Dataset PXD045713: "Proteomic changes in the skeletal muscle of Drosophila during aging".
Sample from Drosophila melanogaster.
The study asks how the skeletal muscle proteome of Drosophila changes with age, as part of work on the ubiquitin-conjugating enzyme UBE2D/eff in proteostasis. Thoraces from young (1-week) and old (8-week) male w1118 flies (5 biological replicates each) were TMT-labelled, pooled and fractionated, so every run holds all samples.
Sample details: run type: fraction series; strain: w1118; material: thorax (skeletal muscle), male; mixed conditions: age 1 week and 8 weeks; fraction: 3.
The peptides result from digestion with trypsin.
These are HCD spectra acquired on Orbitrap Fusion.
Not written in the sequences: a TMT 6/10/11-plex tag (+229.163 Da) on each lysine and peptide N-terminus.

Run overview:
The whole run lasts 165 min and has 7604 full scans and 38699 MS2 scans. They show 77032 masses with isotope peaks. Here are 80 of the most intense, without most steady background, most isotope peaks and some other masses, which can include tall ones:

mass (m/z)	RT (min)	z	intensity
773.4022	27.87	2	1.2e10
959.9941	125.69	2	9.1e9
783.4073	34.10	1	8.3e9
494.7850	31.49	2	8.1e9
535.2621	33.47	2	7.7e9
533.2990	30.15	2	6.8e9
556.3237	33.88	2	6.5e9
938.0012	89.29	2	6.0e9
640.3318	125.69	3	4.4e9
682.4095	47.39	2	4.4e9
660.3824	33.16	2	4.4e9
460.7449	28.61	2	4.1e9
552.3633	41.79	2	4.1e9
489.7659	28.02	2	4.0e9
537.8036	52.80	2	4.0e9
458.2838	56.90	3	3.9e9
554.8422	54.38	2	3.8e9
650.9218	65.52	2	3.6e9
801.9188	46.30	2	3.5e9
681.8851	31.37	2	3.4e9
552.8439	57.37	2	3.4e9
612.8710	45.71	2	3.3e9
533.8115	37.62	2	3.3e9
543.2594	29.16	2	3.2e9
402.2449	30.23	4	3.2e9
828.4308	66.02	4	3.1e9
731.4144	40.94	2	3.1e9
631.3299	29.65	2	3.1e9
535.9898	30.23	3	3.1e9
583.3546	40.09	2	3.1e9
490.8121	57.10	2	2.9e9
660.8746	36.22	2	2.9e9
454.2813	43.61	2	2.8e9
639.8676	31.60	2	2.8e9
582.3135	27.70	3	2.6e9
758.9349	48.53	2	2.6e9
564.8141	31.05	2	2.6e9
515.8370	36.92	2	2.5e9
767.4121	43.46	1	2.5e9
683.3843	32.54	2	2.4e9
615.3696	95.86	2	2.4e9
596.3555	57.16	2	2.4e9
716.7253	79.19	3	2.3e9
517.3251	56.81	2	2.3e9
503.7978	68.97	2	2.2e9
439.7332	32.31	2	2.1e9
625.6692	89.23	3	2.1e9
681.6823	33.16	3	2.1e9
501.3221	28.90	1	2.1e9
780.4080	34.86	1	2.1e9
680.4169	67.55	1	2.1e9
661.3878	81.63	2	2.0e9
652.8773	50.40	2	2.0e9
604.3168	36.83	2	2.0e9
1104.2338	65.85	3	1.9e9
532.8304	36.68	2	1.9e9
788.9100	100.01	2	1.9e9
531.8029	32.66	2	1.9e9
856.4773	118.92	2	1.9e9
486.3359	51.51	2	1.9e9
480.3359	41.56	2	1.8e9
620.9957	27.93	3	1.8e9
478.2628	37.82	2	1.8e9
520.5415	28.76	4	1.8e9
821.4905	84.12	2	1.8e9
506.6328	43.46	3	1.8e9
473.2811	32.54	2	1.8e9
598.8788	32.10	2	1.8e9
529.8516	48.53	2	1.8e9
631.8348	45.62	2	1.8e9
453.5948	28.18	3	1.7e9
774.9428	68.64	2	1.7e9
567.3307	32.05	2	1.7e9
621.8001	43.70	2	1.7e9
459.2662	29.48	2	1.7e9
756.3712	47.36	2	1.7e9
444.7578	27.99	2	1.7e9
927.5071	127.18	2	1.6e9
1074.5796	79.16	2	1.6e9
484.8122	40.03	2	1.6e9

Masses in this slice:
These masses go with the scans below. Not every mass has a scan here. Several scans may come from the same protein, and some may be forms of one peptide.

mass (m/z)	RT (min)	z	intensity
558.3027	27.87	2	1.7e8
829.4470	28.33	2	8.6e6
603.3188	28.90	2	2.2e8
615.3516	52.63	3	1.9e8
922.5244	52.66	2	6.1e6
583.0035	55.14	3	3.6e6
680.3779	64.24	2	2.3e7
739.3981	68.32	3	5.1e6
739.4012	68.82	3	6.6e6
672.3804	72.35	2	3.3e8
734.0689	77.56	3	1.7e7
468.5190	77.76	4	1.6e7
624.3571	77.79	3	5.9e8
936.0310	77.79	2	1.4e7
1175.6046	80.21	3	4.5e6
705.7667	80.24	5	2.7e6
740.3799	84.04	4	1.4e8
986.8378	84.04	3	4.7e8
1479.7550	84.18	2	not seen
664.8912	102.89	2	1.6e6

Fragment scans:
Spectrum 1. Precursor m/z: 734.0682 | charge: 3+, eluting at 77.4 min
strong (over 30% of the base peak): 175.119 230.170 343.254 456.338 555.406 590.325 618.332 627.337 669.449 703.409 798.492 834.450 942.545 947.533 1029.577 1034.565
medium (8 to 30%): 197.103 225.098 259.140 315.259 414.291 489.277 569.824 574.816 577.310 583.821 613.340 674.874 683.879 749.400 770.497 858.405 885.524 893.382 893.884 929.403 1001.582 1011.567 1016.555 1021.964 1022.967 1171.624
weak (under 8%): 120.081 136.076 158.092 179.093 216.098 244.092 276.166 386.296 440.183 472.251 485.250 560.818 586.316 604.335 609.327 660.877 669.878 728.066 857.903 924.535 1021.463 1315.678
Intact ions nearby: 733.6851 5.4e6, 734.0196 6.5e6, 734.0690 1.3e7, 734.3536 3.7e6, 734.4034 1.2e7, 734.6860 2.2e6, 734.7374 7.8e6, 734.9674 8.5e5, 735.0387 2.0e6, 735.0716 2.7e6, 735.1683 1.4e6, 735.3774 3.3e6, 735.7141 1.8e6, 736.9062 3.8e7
First choice: ILVNESGSHSLMITNVTR - 99%
Ion assignments:
y1-NH3+	158.092
y1+	175.119
int(SH-CO)	197.103
int(TN)	216.098
int(SH)	225.098
cleaved tag	230.170
int(NE)	244.092
y2-NH3+	259.140
y2+	276.166
a1+	315.259
b1+	343.254
b2+	456.338
y4-NH3+	472.251
y4+	489.277
b3+	555.406
b9-H2O++	574.816
y10-H2O++	577.310
b9++	583.821
y10++	586.316
y5+	590.325
b10-H2O++	618.332
b10++	627.337
b4+	669.449
b11-H2O++	674.874
b11++	683.879
y6+	703.409
parent-H2O+++	728.066
b12++	749.400
a5+	770.497
b5+	798.492
y7+	834.450
b6+	885.524
b7-H2O+	924.535
b7+	942.545
y8+	947.533
a8+	1001.582
b8-H2O+	1011.567
y9-H2O+	1016.555
b8+	1029.577
y9+	1034.565
y10+	1171.624
y12+	1315.678

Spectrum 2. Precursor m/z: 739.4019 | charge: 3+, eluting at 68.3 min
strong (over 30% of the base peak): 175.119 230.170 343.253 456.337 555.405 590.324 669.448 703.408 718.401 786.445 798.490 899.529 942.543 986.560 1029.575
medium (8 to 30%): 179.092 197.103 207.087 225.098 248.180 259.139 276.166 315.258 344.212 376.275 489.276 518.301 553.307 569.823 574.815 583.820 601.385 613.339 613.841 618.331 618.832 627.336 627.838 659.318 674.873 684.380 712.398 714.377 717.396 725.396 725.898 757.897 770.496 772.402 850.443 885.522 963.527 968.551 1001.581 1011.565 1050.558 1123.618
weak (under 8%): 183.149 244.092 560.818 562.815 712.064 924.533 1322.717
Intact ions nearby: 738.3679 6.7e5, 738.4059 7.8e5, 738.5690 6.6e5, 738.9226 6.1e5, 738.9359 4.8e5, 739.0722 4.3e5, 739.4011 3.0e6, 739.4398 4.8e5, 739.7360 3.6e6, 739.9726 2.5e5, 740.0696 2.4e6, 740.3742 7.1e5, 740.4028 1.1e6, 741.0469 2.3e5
Against scan 1, the neutral mass is about 16.00 Da heavier. Shared peaks include that scan's b8+, b9++, b10++, y1+, y2+, y4+, y5+ and y6+. Moved by the same mass: scan 1's y7+ to 850.443, y8+ to 963.527, y9+ to 1050.558.
First choice: ILVNESGSHSLM[+15.9949]ITNVTR - 99%
Ion assignments:
y1+	175.119
int(SH-CO)	197.103
int(SH-H2O)	207.087
int(SH)	225.098
cleaved tag	230.170
int(NE)	244.092
y2-NH3+	259.139
y2+	276.166
a1+	315.258
b1+	343.253
b2+	456.337
y4+	489.276
b3+	555.405
b9-H2O++	574.815
b9++	583.820
y5+	590.324
b10-H2O++	618.331
b10-H2O++ isotope	618.832
b10++	627.336
b10++ isotope	627.838
b4+	669.448
b11-H2O++	674.873
y6+	703.408
a5+	770.496
y7-CH4SO+	786.445
b5+	798.490
y7+	850.443
b6+	885.522
y8-CH4SO+	899.529
b7-H2O+	924.533
b7+	942.543
y8+	963.527
y9-CH4SO+	986.560
a8+	1001.581
b8-H2O+	1011.565
b8+	1029.575
y9+	1050.558
y10-CH4SO+	1123.618

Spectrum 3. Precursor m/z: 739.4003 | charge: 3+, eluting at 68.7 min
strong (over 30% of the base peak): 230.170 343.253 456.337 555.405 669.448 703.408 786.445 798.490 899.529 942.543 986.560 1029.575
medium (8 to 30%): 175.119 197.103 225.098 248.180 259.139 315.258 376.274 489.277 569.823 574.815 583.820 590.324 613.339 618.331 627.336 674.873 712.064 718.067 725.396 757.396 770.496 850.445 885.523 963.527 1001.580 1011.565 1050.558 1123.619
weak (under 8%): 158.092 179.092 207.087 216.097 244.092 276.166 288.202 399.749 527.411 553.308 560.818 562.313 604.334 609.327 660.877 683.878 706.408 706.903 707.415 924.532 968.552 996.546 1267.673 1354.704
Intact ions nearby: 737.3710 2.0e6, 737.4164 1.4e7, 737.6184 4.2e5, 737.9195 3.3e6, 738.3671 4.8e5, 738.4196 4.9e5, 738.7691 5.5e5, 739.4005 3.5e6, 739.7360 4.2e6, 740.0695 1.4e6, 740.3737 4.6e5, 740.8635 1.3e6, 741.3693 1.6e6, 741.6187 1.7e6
Same precursor as scan 2 and at about the same time. The peaks in common include that scan's y1+, y2+, y4+, y5+, y6+, y7+, y8+ and y9+.
First choice: ILVNESGSHSLM[+15.9949]ITNVTR - 99%
Ion assignments:
y1-NH3+	158.092
y1+	175.119
int(SH-CO)	197.103
int(SH-H2O)	207.087
int(TN)	216.097
int(SH)	225.098
cleaved tag	230.170
int(NE)	244.092
y2-NH3+	259.139
y2+	276.166
a1+	315.258
b1+	343.253
b2+	456.337
y4+	489.277
a3+	527.411
b3+	555.405
b9-H2O++	574.815
b9++	583.820
y5+	590.324
b10-H2O++	618.331
b10++	627.336
b4+	669.448
b11-H2O++	674.873
b11++	683.878
y6+	703.408
parent-CH4SO+++	718.067
b12++	757.396
a5+	770.496
y7-CH4SO+	786.445
b5+	798.490
y7+	850.445
b6+	885.523
y8-CH4SO+	899.529
b7-H2O+	924.532
b7+	942.543
y8+	963.527
y9-CH4SO+	986.560
a8+	1001.580
b8-H2O+	1011.565
b8+	1029.575
y9+	1050.558
y10-CH4SO+	1123.619
y12-CH4SO+	1267.673
y13-CH4SO+	1354.704

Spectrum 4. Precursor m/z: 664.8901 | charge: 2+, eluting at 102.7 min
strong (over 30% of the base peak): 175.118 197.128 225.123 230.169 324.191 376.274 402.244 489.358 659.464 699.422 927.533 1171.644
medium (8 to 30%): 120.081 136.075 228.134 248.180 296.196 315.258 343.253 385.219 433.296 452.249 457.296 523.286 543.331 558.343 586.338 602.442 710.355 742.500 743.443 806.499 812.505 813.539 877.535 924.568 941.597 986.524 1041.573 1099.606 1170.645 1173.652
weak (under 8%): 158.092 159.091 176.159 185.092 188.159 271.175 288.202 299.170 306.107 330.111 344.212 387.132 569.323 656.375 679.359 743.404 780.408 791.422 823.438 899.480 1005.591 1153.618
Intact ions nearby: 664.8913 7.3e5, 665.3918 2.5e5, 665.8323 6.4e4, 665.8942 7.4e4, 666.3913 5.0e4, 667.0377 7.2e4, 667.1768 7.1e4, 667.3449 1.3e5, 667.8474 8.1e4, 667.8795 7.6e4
First choice: INELLDNLR - 99%
Ion assignments:
y1-NH3+	158.092
y1+	175.118
cleaved tag	230.169
y2-NH3+	271.175
y2+	288.202
a1+	315.258
b1+	343.253
y3-NH3+	385.219
y3+	402.244
b2+	457.296
a3+	558.343
b3+	586.338
parent-NH3++	656.375
b4+	699.422
y6+	743.443
b5+	812.505
b6+	927.533
y8+	986.524
b7+	1041.573

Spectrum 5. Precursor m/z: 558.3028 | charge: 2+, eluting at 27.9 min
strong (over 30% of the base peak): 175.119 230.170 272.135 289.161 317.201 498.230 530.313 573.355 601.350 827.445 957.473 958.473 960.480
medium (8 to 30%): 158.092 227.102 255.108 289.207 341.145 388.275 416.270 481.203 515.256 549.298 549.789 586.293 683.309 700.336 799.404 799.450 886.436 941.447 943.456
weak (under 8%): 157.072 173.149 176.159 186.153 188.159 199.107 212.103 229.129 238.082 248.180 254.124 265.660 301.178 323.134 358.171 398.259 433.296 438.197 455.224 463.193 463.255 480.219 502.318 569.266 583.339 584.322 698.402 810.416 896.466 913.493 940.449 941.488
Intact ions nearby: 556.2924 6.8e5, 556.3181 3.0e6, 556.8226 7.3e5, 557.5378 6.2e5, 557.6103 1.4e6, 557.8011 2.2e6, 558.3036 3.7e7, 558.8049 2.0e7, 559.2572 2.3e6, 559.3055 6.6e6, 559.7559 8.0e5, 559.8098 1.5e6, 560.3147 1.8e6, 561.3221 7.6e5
First choice: SVNAPENR - 99%
Ion assignments:
y1-NH3+	158.092
y1+	175.119
int(PE-CO)	199.107
int(PE)	227.102
cleaved tag	230.170
y2-NH3+	272.135
y2+	289.161
a1+	289.207
b1+	317.201
int(PEN-H2O)	323.134
int(PEN)	341.145
a2+	388.275
b2-H2O+	398.259
b2+	416.270
y4-NH3+	498.230
a3+	502.318
y4+	515.256
b3+	530.313
parent-H2O++	549.298
parent-NH3++	549.789
y5-NH3+	569.266
a4+	573.355
b4-H2O+	583.339
b4-NH3+	584.322
y5+	586.293
b4+	601.350
y6-NH3+	683.309
b5+	698.402
y6+	700.336
y7+	799.404
a6+	799.450
b6-NH3+	810.416
b6+	827.445
a7+	913.493
b7+	941.488

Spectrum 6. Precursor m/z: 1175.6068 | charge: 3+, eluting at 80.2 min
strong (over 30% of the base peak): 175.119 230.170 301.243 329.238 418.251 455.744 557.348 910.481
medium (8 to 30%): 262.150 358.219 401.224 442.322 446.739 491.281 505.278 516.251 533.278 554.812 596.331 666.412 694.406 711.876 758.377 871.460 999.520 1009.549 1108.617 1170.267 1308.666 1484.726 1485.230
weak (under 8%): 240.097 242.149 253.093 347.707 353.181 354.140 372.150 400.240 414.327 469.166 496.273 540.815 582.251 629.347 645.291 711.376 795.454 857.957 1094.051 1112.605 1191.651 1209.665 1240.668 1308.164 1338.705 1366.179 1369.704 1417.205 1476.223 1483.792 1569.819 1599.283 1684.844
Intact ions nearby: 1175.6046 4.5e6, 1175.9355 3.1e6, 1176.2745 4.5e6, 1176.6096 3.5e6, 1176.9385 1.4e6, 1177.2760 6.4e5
First choice: VIDHTDVVTETQNEQSLEQIQLLEDSRR - 99%
Ion assignments:
y1+	175.119
cleaved tag	230.170
int(QI)	242.149
int(DH)	253.093
a1+	301.243
b1+	329.238
b4++	347.707
int(DHT)	354.140
int(QNE)	372.150
y3-H2O+	400.240
y3-NH3+	401.224
a2+	414.327
y3+	418.251
b2+	442.322
b6-H2O++	446.739
b6++	455.744
int(DHTD)	469.166
b7-H2O++	496.273
b7++	505.278
y4-NH3+	516.251
y4+	533.278
b8++	554.812
b3+	557.348
b9-H2O++	596.331
y10++	629.347
y5-NH3+	645.291
a4+	666.412
b4+	694.406
b11-H2O++	711.376
b11-H2O++ isotope	711.876
y6-NH3+	758.377
b5+	795.454
y14++	857.957
y7-NH3+	871.460
b6+	910.481
y8-NH3+	999.520
b7+	1009.549
y18++	1094.051
b8+	1108.617
y9-NH3+	1112.605
b9-H2O+	1191.651
b9+	1209.665
y10-NH3+	1240.668
y22++	1308.164
y22++ isotope	1308.666
b10+	1338.705
y11-NH3+	1369.704
y25-NH3++	1476.223
y25++	1484.726
y25++ isotope	1485.230
y13-NH3+	1569.819

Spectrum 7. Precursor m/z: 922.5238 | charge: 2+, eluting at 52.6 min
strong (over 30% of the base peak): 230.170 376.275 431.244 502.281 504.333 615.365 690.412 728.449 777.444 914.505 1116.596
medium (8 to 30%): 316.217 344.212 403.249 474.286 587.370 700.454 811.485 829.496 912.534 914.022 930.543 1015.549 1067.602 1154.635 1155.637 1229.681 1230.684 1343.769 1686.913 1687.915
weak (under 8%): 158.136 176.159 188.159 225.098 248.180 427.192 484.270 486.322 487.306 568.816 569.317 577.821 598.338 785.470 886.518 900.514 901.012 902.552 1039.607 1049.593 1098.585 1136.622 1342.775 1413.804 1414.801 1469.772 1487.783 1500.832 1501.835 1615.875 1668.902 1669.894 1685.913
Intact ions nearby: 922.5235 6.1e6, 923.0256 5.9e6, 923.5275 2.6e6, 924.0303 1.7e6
First choice: NSALITTHSWQK - 99%
Ion assignments:
int(HS)	225.098
cleaved tag	230.170
a1+	316.217
b1+	344.212
y1+	376.275
a2+	403.249
int(TTHS)	427.192
b2+	431.244
a3+	474.286
b3-H2O+	484.270
y2-H2O+	486.322
y2-NH3+	487.306
b3+	502.281
y2+	504.333
b9-H2O++	568.816
b9-H2O++ isotope	569.317
b9++	577.821
a4+	587.370
b4-NH3+	598.338
b4+	615.365
y3+	690.412
a5+	700.454
b5+	728.449
y4+	777.444
b6-H2O+	811.485
b6+	829.496
a7+	902.552
b7-H2O+	912.534
y5+	914.505
b7+	930.543
y6+	1015.549
a8+	1039.607
b8-H2O+	1049.593
b8+	1067.602
y7-H2O+	1098.585
y7+	1116.596
b9-H2O+	1136.622
b9+	1154.635
b9+ isotope	1155.637
y8+	1229.681
y8+ isotope	1230.684
y9+	1342.775
y10+	1413.804
y10+ isotope	1414.801
y11+	1500.832
y11+ isotope	1501.835

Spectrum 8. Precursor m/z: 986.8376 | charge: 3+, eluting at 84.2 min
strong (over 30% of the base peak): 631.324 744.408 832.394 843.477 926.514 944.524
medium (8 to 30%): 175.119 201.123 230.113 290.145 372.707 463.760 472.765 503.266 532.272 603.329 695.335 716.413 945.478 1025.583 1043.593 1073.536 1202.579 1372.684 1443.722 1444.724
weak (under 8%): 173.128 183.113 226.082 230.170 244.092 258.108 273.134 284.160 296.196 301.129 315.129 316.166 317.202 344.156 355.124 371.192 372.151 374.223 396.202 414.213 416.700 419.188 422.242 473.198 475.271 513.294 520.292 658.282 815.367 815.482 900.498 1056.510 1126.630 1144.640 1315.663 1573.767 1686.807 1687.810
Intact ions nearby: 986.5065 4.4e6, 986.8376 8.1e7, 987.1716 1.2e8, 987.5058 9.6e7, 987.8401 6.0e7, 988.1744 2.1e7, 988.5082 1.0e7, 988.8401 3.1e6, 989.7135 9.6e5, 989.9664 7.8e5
First choice: SGEQIVTVTQNEAGLEQIHYLEDR - 99%
Ion assignments:
int(VT-CO)	173.128
y1+	175.119
int(VT-H2O)	183.113
int(VT)	201.123
int(NE-H2O)	226.082
int(TQ)	230.113
cleaved tag	230.170
int(NE)	244.092
int(EQ)	258.108
int(HY-CO)	273.134
y2+	290.145
int(HY)	301.129
int(GEQ)	315.129
b1+	317.202
int(TQN)	344.156
int(EQI)	371.192
int(QNE)	372.151
b2+	374.223
int(IHY)	414.213
y6++	416.700
y3+	419.188
int(TQNE)	473.198
a3+	475.271
b3+	503.266
y4+	532.272
a4+	603.329
b4+	631.324
y5+	695.335
a5+	716.413
b5+	744.408
y6-NH3+	815.367
a6+	815.482
y6+	832.394
b6+	843.477
b7-H2O+	926.514
b7+	944.524
y7+	945.478
b8-H2O+	1025.583
b8+	1043.593
y8-NH3+	1056.510
y8+	1073.536
b9-H2O+	1126.630
b9+	1144.640
y9+	1202.579
y10+	1315.663
y11+	1372.684
y12+	1443.722
y12+ isotope	1444.724
y14+	1686.807
y14+ isotope	1687.810

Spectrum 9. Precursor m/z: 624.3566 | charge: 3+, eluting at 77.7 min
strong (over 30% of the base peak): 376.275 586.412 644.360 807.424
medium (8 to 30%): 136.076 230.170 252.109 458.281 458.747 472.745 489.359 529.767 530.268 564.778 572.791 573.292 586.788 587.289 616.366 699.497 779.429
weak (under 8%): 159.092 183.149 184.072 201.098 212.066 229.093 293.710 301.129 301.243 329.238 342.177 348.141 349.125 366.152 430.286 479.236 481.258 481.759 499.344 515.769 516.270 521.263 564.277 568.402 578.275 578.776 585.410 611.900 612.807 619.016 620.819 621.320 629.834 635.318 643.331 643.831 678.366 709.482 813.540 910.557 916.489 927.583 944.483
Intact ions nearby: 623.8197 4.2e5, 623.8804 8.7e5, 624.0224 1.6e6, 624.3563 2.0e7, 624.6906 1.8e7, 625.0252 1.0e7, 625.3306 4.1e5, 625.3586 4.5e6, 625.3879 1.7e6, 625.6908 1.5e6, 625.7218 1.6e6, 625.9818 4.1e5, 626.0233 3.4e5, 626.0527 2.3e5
First choice: VEWYHNNLPLK - 99%
Ion assignments:
immonium Y	136.076
immonium W	159.092
int(NN-CO)	201.098
int(NN)	229.093
cleaved tag	230.170
int(HN)	252.109
y3++	293.710
int(YH)	301.129
a1+	301.243
b1+	329.238
int(NNL)	342.177
int(HNN)	366.152
y1+	376.275
a2+	430.286
b2+	458.281
b5++	472.745
int(HNNL)	479.236
y2+	489.359
b6++	529.767
b6++ isotope	530.268
y3-H2O+	568.402
b7-NH3++	578.275
b7-NH3++ isotope	578.776
y3+	586.412
b7++	586.788
b7++ isotope	587.289
a3+	616.366
b8++	643.331
b8++ isotope	643.831
b3+	644.360
y4+	699.497
a4+	779.429
b4+	807.424
y5+	813.540
y6-NH3+	910.557
a5+	916.489
y6+	927.583
b5+	944.483

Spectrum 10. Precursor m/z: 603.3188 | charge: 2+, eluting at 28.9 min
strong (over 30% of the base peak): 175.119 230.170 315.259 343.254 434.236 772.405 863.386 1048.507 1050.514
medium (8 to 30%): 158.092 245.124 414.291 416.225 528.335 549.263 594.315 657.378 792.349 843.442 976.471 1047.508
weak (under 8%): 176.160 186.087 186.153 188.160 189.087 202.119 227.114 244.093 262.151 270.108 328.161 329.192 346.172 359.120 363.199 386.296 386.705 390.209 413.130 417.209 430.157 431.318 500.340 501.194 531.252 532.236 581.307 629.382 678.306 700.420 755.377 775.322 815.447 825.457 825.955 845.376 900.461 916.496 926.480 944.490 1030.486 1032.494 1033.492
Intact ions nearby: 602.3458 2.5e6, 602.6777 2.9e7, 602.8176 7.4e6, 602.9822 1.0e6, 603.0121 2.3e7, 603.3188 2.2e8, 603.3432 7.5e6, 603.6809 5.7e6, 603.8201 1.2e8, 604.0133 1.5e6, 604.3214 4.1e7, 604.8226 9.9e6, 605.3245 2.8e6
First choice: IANEDATSR - 99%
Ion assignments:
y1-NH3+	158.092
y1+	175.119
int(AN)	186.087
int(TS)	189.087
cleaved tag	230.170
int(NE)	244.093
y2-NH3+	245.124
y2+	262.151
a1+	315.259
b1+	343.254
y3-NH3+	346.172
int(NED)	359.120
y3+	363.199
a2+	386.296
b2+	414.291
y4-H2O+	416.225
y4-NH3+	417.209
int(ANED)	430.157
y4+	434.236
a3+	500.340
b3+	528.335
y5-H2O+	531.252
y5-NH3+	532.236
y5+	549.263
parent-H2O++	594.315
a4+	629.382
b4+	657.378
y6+	678.306
b5-NH3+	755.377
b5+	772.405
y7-NH3+	775.322
y7+	792.349
a6+	815.447
b6+	843.442
y8-H2O+	845.376
y8+	863.386
a7+	916.496
b7-H2O+	926.480
b7+	944.490

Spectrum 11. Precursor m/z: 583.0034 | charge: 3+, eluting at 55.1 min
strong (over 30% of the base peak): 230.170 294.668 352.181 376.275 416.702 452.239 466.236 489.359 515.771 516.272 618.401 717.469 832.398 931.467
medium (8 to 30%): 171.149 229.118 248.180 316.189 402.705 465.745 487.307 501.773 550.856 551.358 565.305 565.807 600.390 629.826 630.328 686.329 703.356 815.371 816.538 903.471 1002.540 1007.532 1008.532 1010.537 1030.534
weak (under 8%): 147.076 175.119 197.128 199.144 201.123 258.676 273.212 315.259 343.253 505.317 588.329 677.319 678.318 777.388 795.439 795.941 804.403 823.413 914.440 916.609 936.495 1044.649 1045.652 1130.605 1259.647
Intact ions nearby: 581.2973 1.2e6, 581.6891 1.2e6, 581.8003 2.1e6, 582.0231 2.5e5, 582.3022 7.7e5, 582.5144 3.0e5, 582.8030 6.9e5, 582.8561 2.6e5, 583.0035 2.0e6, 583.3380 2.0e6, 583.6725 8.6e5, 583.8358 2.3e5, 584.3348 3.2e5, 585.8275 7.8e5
First choice: RSDDEVVVELK - 99%
Ion assignments:
int(VV-CO)	171.149
int(VV)	199.144
int(EV-CO)	201.123
int(EV)	229.118
cleaved tag	230.170
b3++	294.668
b4++	352.181
y1+	376.275
b5++	416.702
b6++	466.236
y2+	489.359
b7++	515.771
b7++ isotope	516.272
b8++	565.305
b8++ isotope	565.807
b3+	588.329
y3-H2O+	600.390
y3+	618.401
b9++	629.826
b9++ isotope	630.328
b4-NH3+	686.329
b4+	703.356
y4+	717.469
a5+	804.403
b5-NH3+	815.371
y5+	816.538
b5+	832.398
a6+	903.471
b6-NH3+	914.440
b6+	931.467
a7+	1002.540
b7+	1030.534
y7+	1044.649

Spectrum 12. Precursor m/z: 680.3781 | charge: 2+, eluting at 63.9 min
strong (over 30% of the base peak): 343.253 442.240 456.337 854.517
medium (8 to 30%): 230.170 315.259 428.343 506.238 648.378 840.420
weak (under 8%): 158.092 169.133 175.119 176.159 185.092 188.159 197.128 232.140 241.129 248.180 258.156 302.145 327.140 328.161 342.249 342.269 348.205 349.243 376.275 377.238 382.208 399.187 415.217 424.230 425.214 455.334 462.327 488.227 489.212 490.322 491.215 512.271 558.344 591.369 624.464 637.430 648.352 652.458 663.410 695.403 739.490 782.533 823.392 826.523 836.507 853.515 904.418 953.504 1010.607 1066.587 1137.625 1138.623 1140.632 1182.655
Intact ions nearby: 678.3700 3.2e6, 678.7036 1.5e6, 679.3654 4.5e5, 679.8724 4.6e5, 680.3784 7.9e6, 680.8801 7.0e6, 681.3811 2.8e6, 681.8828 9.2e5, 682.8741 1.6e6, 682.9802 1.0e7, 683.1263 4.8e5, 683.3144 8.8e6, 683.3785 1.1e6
First choice: LIPVSDPSM[+15.9949]R - 99%
Ion assignments:
y1-NH3+	158.092
int(PV-CO)	169.133
y1+	175.119
int(PS)	185.092
int(PV)	197.128
cleaved tag	230.170
y2-CH4SO+	258.156
a1+	315.259
b1+	343.253
int(PVSD)	399.187
a2+	428.343
y4-CH4SO+	442.240
b2+	456.337
y4-H2O+	488.227
y4-NH3+	489.212
y4+	506.238
a4+	624.464
parent-CH4SO++	648.378
b4+	652.458
b5+	739.490
a6+	826.523
b6-H2O+	836.507
y8-CH4SO+	840.420
b6+	854.517
y8+	904.418
y9-CH4SO+	953.504

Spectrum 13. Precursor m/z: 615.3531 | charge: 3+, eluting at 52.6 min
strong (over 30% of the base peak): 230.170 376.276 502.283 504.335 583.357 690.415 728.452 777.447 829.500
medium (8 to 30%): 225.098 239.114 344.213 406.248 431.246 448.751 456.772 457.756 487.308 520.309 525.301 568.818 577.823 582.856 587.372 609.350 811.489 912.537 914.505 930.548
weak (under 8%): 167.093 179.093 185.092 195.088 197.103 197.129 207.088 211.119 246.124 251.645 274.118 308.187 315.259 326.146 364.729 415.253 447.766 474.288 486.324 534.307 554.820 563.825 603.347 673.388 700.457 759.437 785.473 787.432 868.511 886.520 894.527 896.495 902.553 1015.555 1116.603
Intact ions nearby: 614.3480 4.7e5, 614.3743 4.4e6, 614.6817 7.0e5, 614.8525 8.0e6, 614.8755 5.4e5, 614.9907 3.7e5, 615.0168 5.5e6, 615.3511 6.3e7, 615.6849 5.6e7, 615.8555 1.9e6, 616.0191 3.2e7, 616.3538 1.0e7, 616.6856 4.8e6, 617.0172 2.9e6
The same neutral mass as scan 7, at another charge and at about the same time. The peaks in common include scan 7's b9++, y1+, y2+, y3+, y4+, y5+, y6+ and y7+.
First choice: NSALITTHSWQK - 99%
Ion assignments:
int(HS-CO)	197.103
int(HS-H2O)	207.088
int(TH-CO)	211.119
int(HS)	225.098
cleaved tag	230.170
int(TH)	239.114
int(SW-CO)	246.124
int(SW)	274.118
int(THS)	326.146
b1+	344.213
y1+	376.276
b2+	431.246
y5-H2O++	448.751
y5++	457.756
a3+	474.288
y2-H2O+	486.324
y2-NH3+	487.308
b3+	502.283
y2+	504.335
b8-H2O++	525.301
b8++	534.307
b9-H2O++	568.818
b9++	577.823
parent-H2O+++	609.350
y3-NH3+	673.388
y3+	690.415
a5+	700.457
b5+	728.452
y4-H2O+	759.437
y4+	777.447
b6-H2O+	811.489
b6+	829.500
y5-H2O+	896.495
a7+	902.553
b7-H2O+	912.537
y5+	914.505
b7+	930.548
y6+	1015.555
y7+	1116.603

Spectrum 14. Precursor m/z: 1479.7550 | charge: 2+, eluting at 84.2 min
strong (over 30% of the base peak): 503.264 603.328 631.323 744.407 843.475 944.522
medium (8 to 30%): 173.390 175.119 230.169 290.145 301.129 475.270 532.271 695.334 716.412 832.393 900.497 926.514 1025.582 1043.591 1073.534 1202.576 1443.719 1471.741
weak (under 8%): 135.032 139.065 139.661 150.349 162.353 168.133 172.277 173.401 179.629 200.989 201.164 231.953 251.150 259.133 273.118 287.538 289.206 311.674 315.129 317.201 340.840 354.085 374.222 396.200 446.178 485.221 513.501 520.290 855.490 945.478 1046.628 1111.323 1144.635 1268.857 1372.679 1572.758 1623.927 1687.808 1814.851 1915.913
Same neutral mass as scan 8, in a different charge state and at about the same time. The peaks in common include scan 8's y4+, y5+, y6+, y7+, y8+, y9+, y11+ and y12+.
First choice: SGEQIVTVTQNEAGLEQIHYLEDR - 99%
Ion assignments:
y1+	175.119
cleaved tag	230.169
int(IH)	251.150
y2-NH3+	273.118
a1+	289.206
y2+	290.145
int(HY)	301.129
int(GEQ)	315.129
b1+	317.201
b2+	374.222
a3+	475.270
b3+	503.264
y4+	532.271
a4+	603.328
b4+	631.323
y5+	695.334
a5+	716.412
b5+	744.407
y6+	832.393
b6+	843.475
b7-H2O+	926.514
b7+	944.522
y7+	945.478
b8-H2O+	1025.582
b8+	1043.591
y8+	1073.534
b9+	1144.635
y9+	1202.576
y11+	1372.679
y12+	1443.719
y13+	1572.758
y15+	1814.851
y16+	1915.913

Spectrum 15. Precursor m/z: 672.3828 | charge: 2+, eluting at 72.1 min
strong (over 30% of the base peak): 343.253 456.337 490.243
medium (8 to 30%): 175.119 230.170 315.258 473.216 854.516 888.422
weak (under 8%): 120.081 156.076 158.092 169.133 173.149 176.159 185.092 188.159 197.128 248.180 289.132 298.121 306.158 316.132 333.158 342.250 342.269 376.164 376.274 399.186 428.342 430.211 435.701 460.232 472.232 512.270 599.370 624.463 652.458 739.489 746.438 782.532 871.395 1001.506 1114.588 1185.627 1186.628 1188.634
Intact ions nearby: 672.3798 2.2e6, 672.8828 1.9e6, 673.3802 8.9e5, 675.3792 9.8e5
Compared with scan 12, the neutral mass is about 15.99 Da lighter. The peaks in common include scan 12's b1+, b2+, b4+, b5+, b6+ and y1+. Moved by the same mass: that scan's y4+ to 490.243, y8+ to 888.422.
First choice: LIPVSDPSMR - 99%
Ion assignments:
y1-NH3+	158.092
int(PV-CO)	169.133
y1+	175.119
int(PS)	185.092
int(PV)	197.128
cleaved tag	230.170
y2-NH3+	289.132
int(PSM-H2O)	298.121
y2+	306.158
a1+	315.258
int(PSM)	316.132
b1+	343.253
y3-NH3+	376.164
int(PVSD)	399.186
a2+	428.342
b2+	456.337
y4-H2O+	472.232
y4-NH3+	473.216
y4+	490.243
a4+	624.463
b4+	652.458
b5+	739.489
b6+	854.516
y8-NH3+	871.395
y8+	888.422
y9+	1001.506

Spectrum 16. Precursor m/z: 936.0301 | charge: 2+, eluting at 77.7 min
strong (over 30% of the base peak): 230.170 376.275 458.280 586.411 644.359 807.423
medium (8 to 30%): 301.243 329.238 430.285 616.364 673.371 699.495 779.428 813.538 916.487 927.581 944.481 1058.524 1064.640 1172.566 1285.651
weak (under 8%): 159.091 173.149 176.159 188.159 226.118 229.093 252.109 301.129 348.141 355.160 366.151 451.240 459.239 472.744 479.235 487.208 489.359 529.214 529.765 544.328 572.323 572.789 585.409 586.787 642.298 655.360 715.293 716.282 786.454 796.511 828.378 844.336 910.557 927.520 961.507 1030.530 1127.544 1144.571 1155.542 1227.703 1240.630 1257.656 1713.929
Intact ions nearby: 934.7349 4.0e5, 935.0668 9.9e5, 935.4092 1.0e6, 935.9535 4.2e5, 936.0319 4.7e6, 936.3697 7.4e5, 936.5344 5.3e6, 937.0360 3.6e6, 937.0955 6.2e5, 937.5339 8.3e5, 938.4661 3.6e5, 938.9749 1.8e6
The same neutral mass as scan 9, in a different charge state and at about the same time. The peaks in common include that scan's b6++, b7++, y1+, y2+, y3+, y4+, y5+ and y6+.
First choice: VEWYHNNLPLK - 99%
Ion assignments:
immonium W	159.091
int(NN)	229.093
cleaved tag	230.170
int(HN)	252.109
int(YH)	301.129
a1+	301.243
b1+	329.238
int(HNN)	366.151
y1+	376.275
a2+	430.285
b2+	458.280
b5++	472.744
int(HNNL)	479.235
int(WYH)	487.208
y2+	489.359
int(YHNN)	529.214
b6++	529.765
y3+	586.411
b7++	586.787
a3+	616.364
b3+	644.359
y4+	699.495
a4+	779.428
y5-NH3+	796.511
b4+	807.423
y5+	813.538
y6-NH3+	910.557
a5+	916.487
parent-NH3++	927.520
y6+	927.581
b5+	944.481
a6+	1030.530
b6+	1058.524
y7+	1064.640
a7+	1144.571
b7-NH3+	1155.542
b7+	1172.566
y8+	1227.703
a8+	1257.656
b8+	1285.651

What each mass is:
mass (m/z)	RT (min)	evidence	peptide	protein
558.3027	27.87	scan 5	SVNAPENR	a variant or close relative of sls
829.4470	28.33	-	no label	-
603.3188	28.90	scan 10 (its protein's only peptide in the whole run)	IANEDATSR	LD36024p (Q9VX17) (rests on one peptide)
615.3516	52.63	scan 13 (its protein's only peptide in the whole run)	NSALITTHSWQK	Cyt-b5-r (rests on one peptide)
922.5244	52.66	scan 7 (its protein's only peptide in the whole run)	NSALITTHSWQK	Cyt-b5-r (rests on one peptide)
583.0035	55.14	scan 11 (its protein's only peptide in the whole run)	RSDDEVVVELK	EG:86E4.1 (rests on one peptide)
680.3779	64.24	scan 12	LIPVSDPSM[+15.9949]R	sls
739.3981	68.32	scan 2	ILVNESGSHSLM[+15.9949]ITNVTR	sls
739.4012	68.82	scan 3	ILVNESGSHSLM[+15.9949]ITNVTR	sls
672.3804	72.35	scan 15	LIPVSDPSMR	sls
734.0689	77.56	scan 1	ILVNESGSHSLMITNVTR	sls
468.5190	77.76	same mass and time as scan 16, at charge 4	VEWYHNNLPLK	sls
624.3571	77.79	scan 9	VEWYHNNLPLK	sls
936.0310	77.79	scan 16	VEWYHNNLPLK	sls
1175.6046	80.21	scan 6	VIDHTDVVTETQNEQSLEQIQLLEDSRR	sls
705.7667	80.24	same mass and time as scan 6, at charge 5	VIDHTDVVTETQNEQSLEQIQLLEDSRR	sls
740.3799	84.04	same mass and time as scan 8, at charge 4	SGEQIVTVTQNEAGLEQIHYLEDR	sls
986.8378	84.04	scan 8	SGEQIVTVTQNEAGLEQIHYLEDR	sls
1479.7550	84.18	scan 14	SGEQIVTVTQNEAGLEQIHYLEDR	sls
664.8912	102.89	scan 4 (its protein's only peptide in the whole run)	INELLDNLR	Vps8 (rests on one peptide)

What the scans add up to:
- Scans 1, 2, 3, 5, 6, 8, 9, 12, 14, 15 and 16: 6 peptides of Titin (sls, Q9I7U4) or of its close relatives.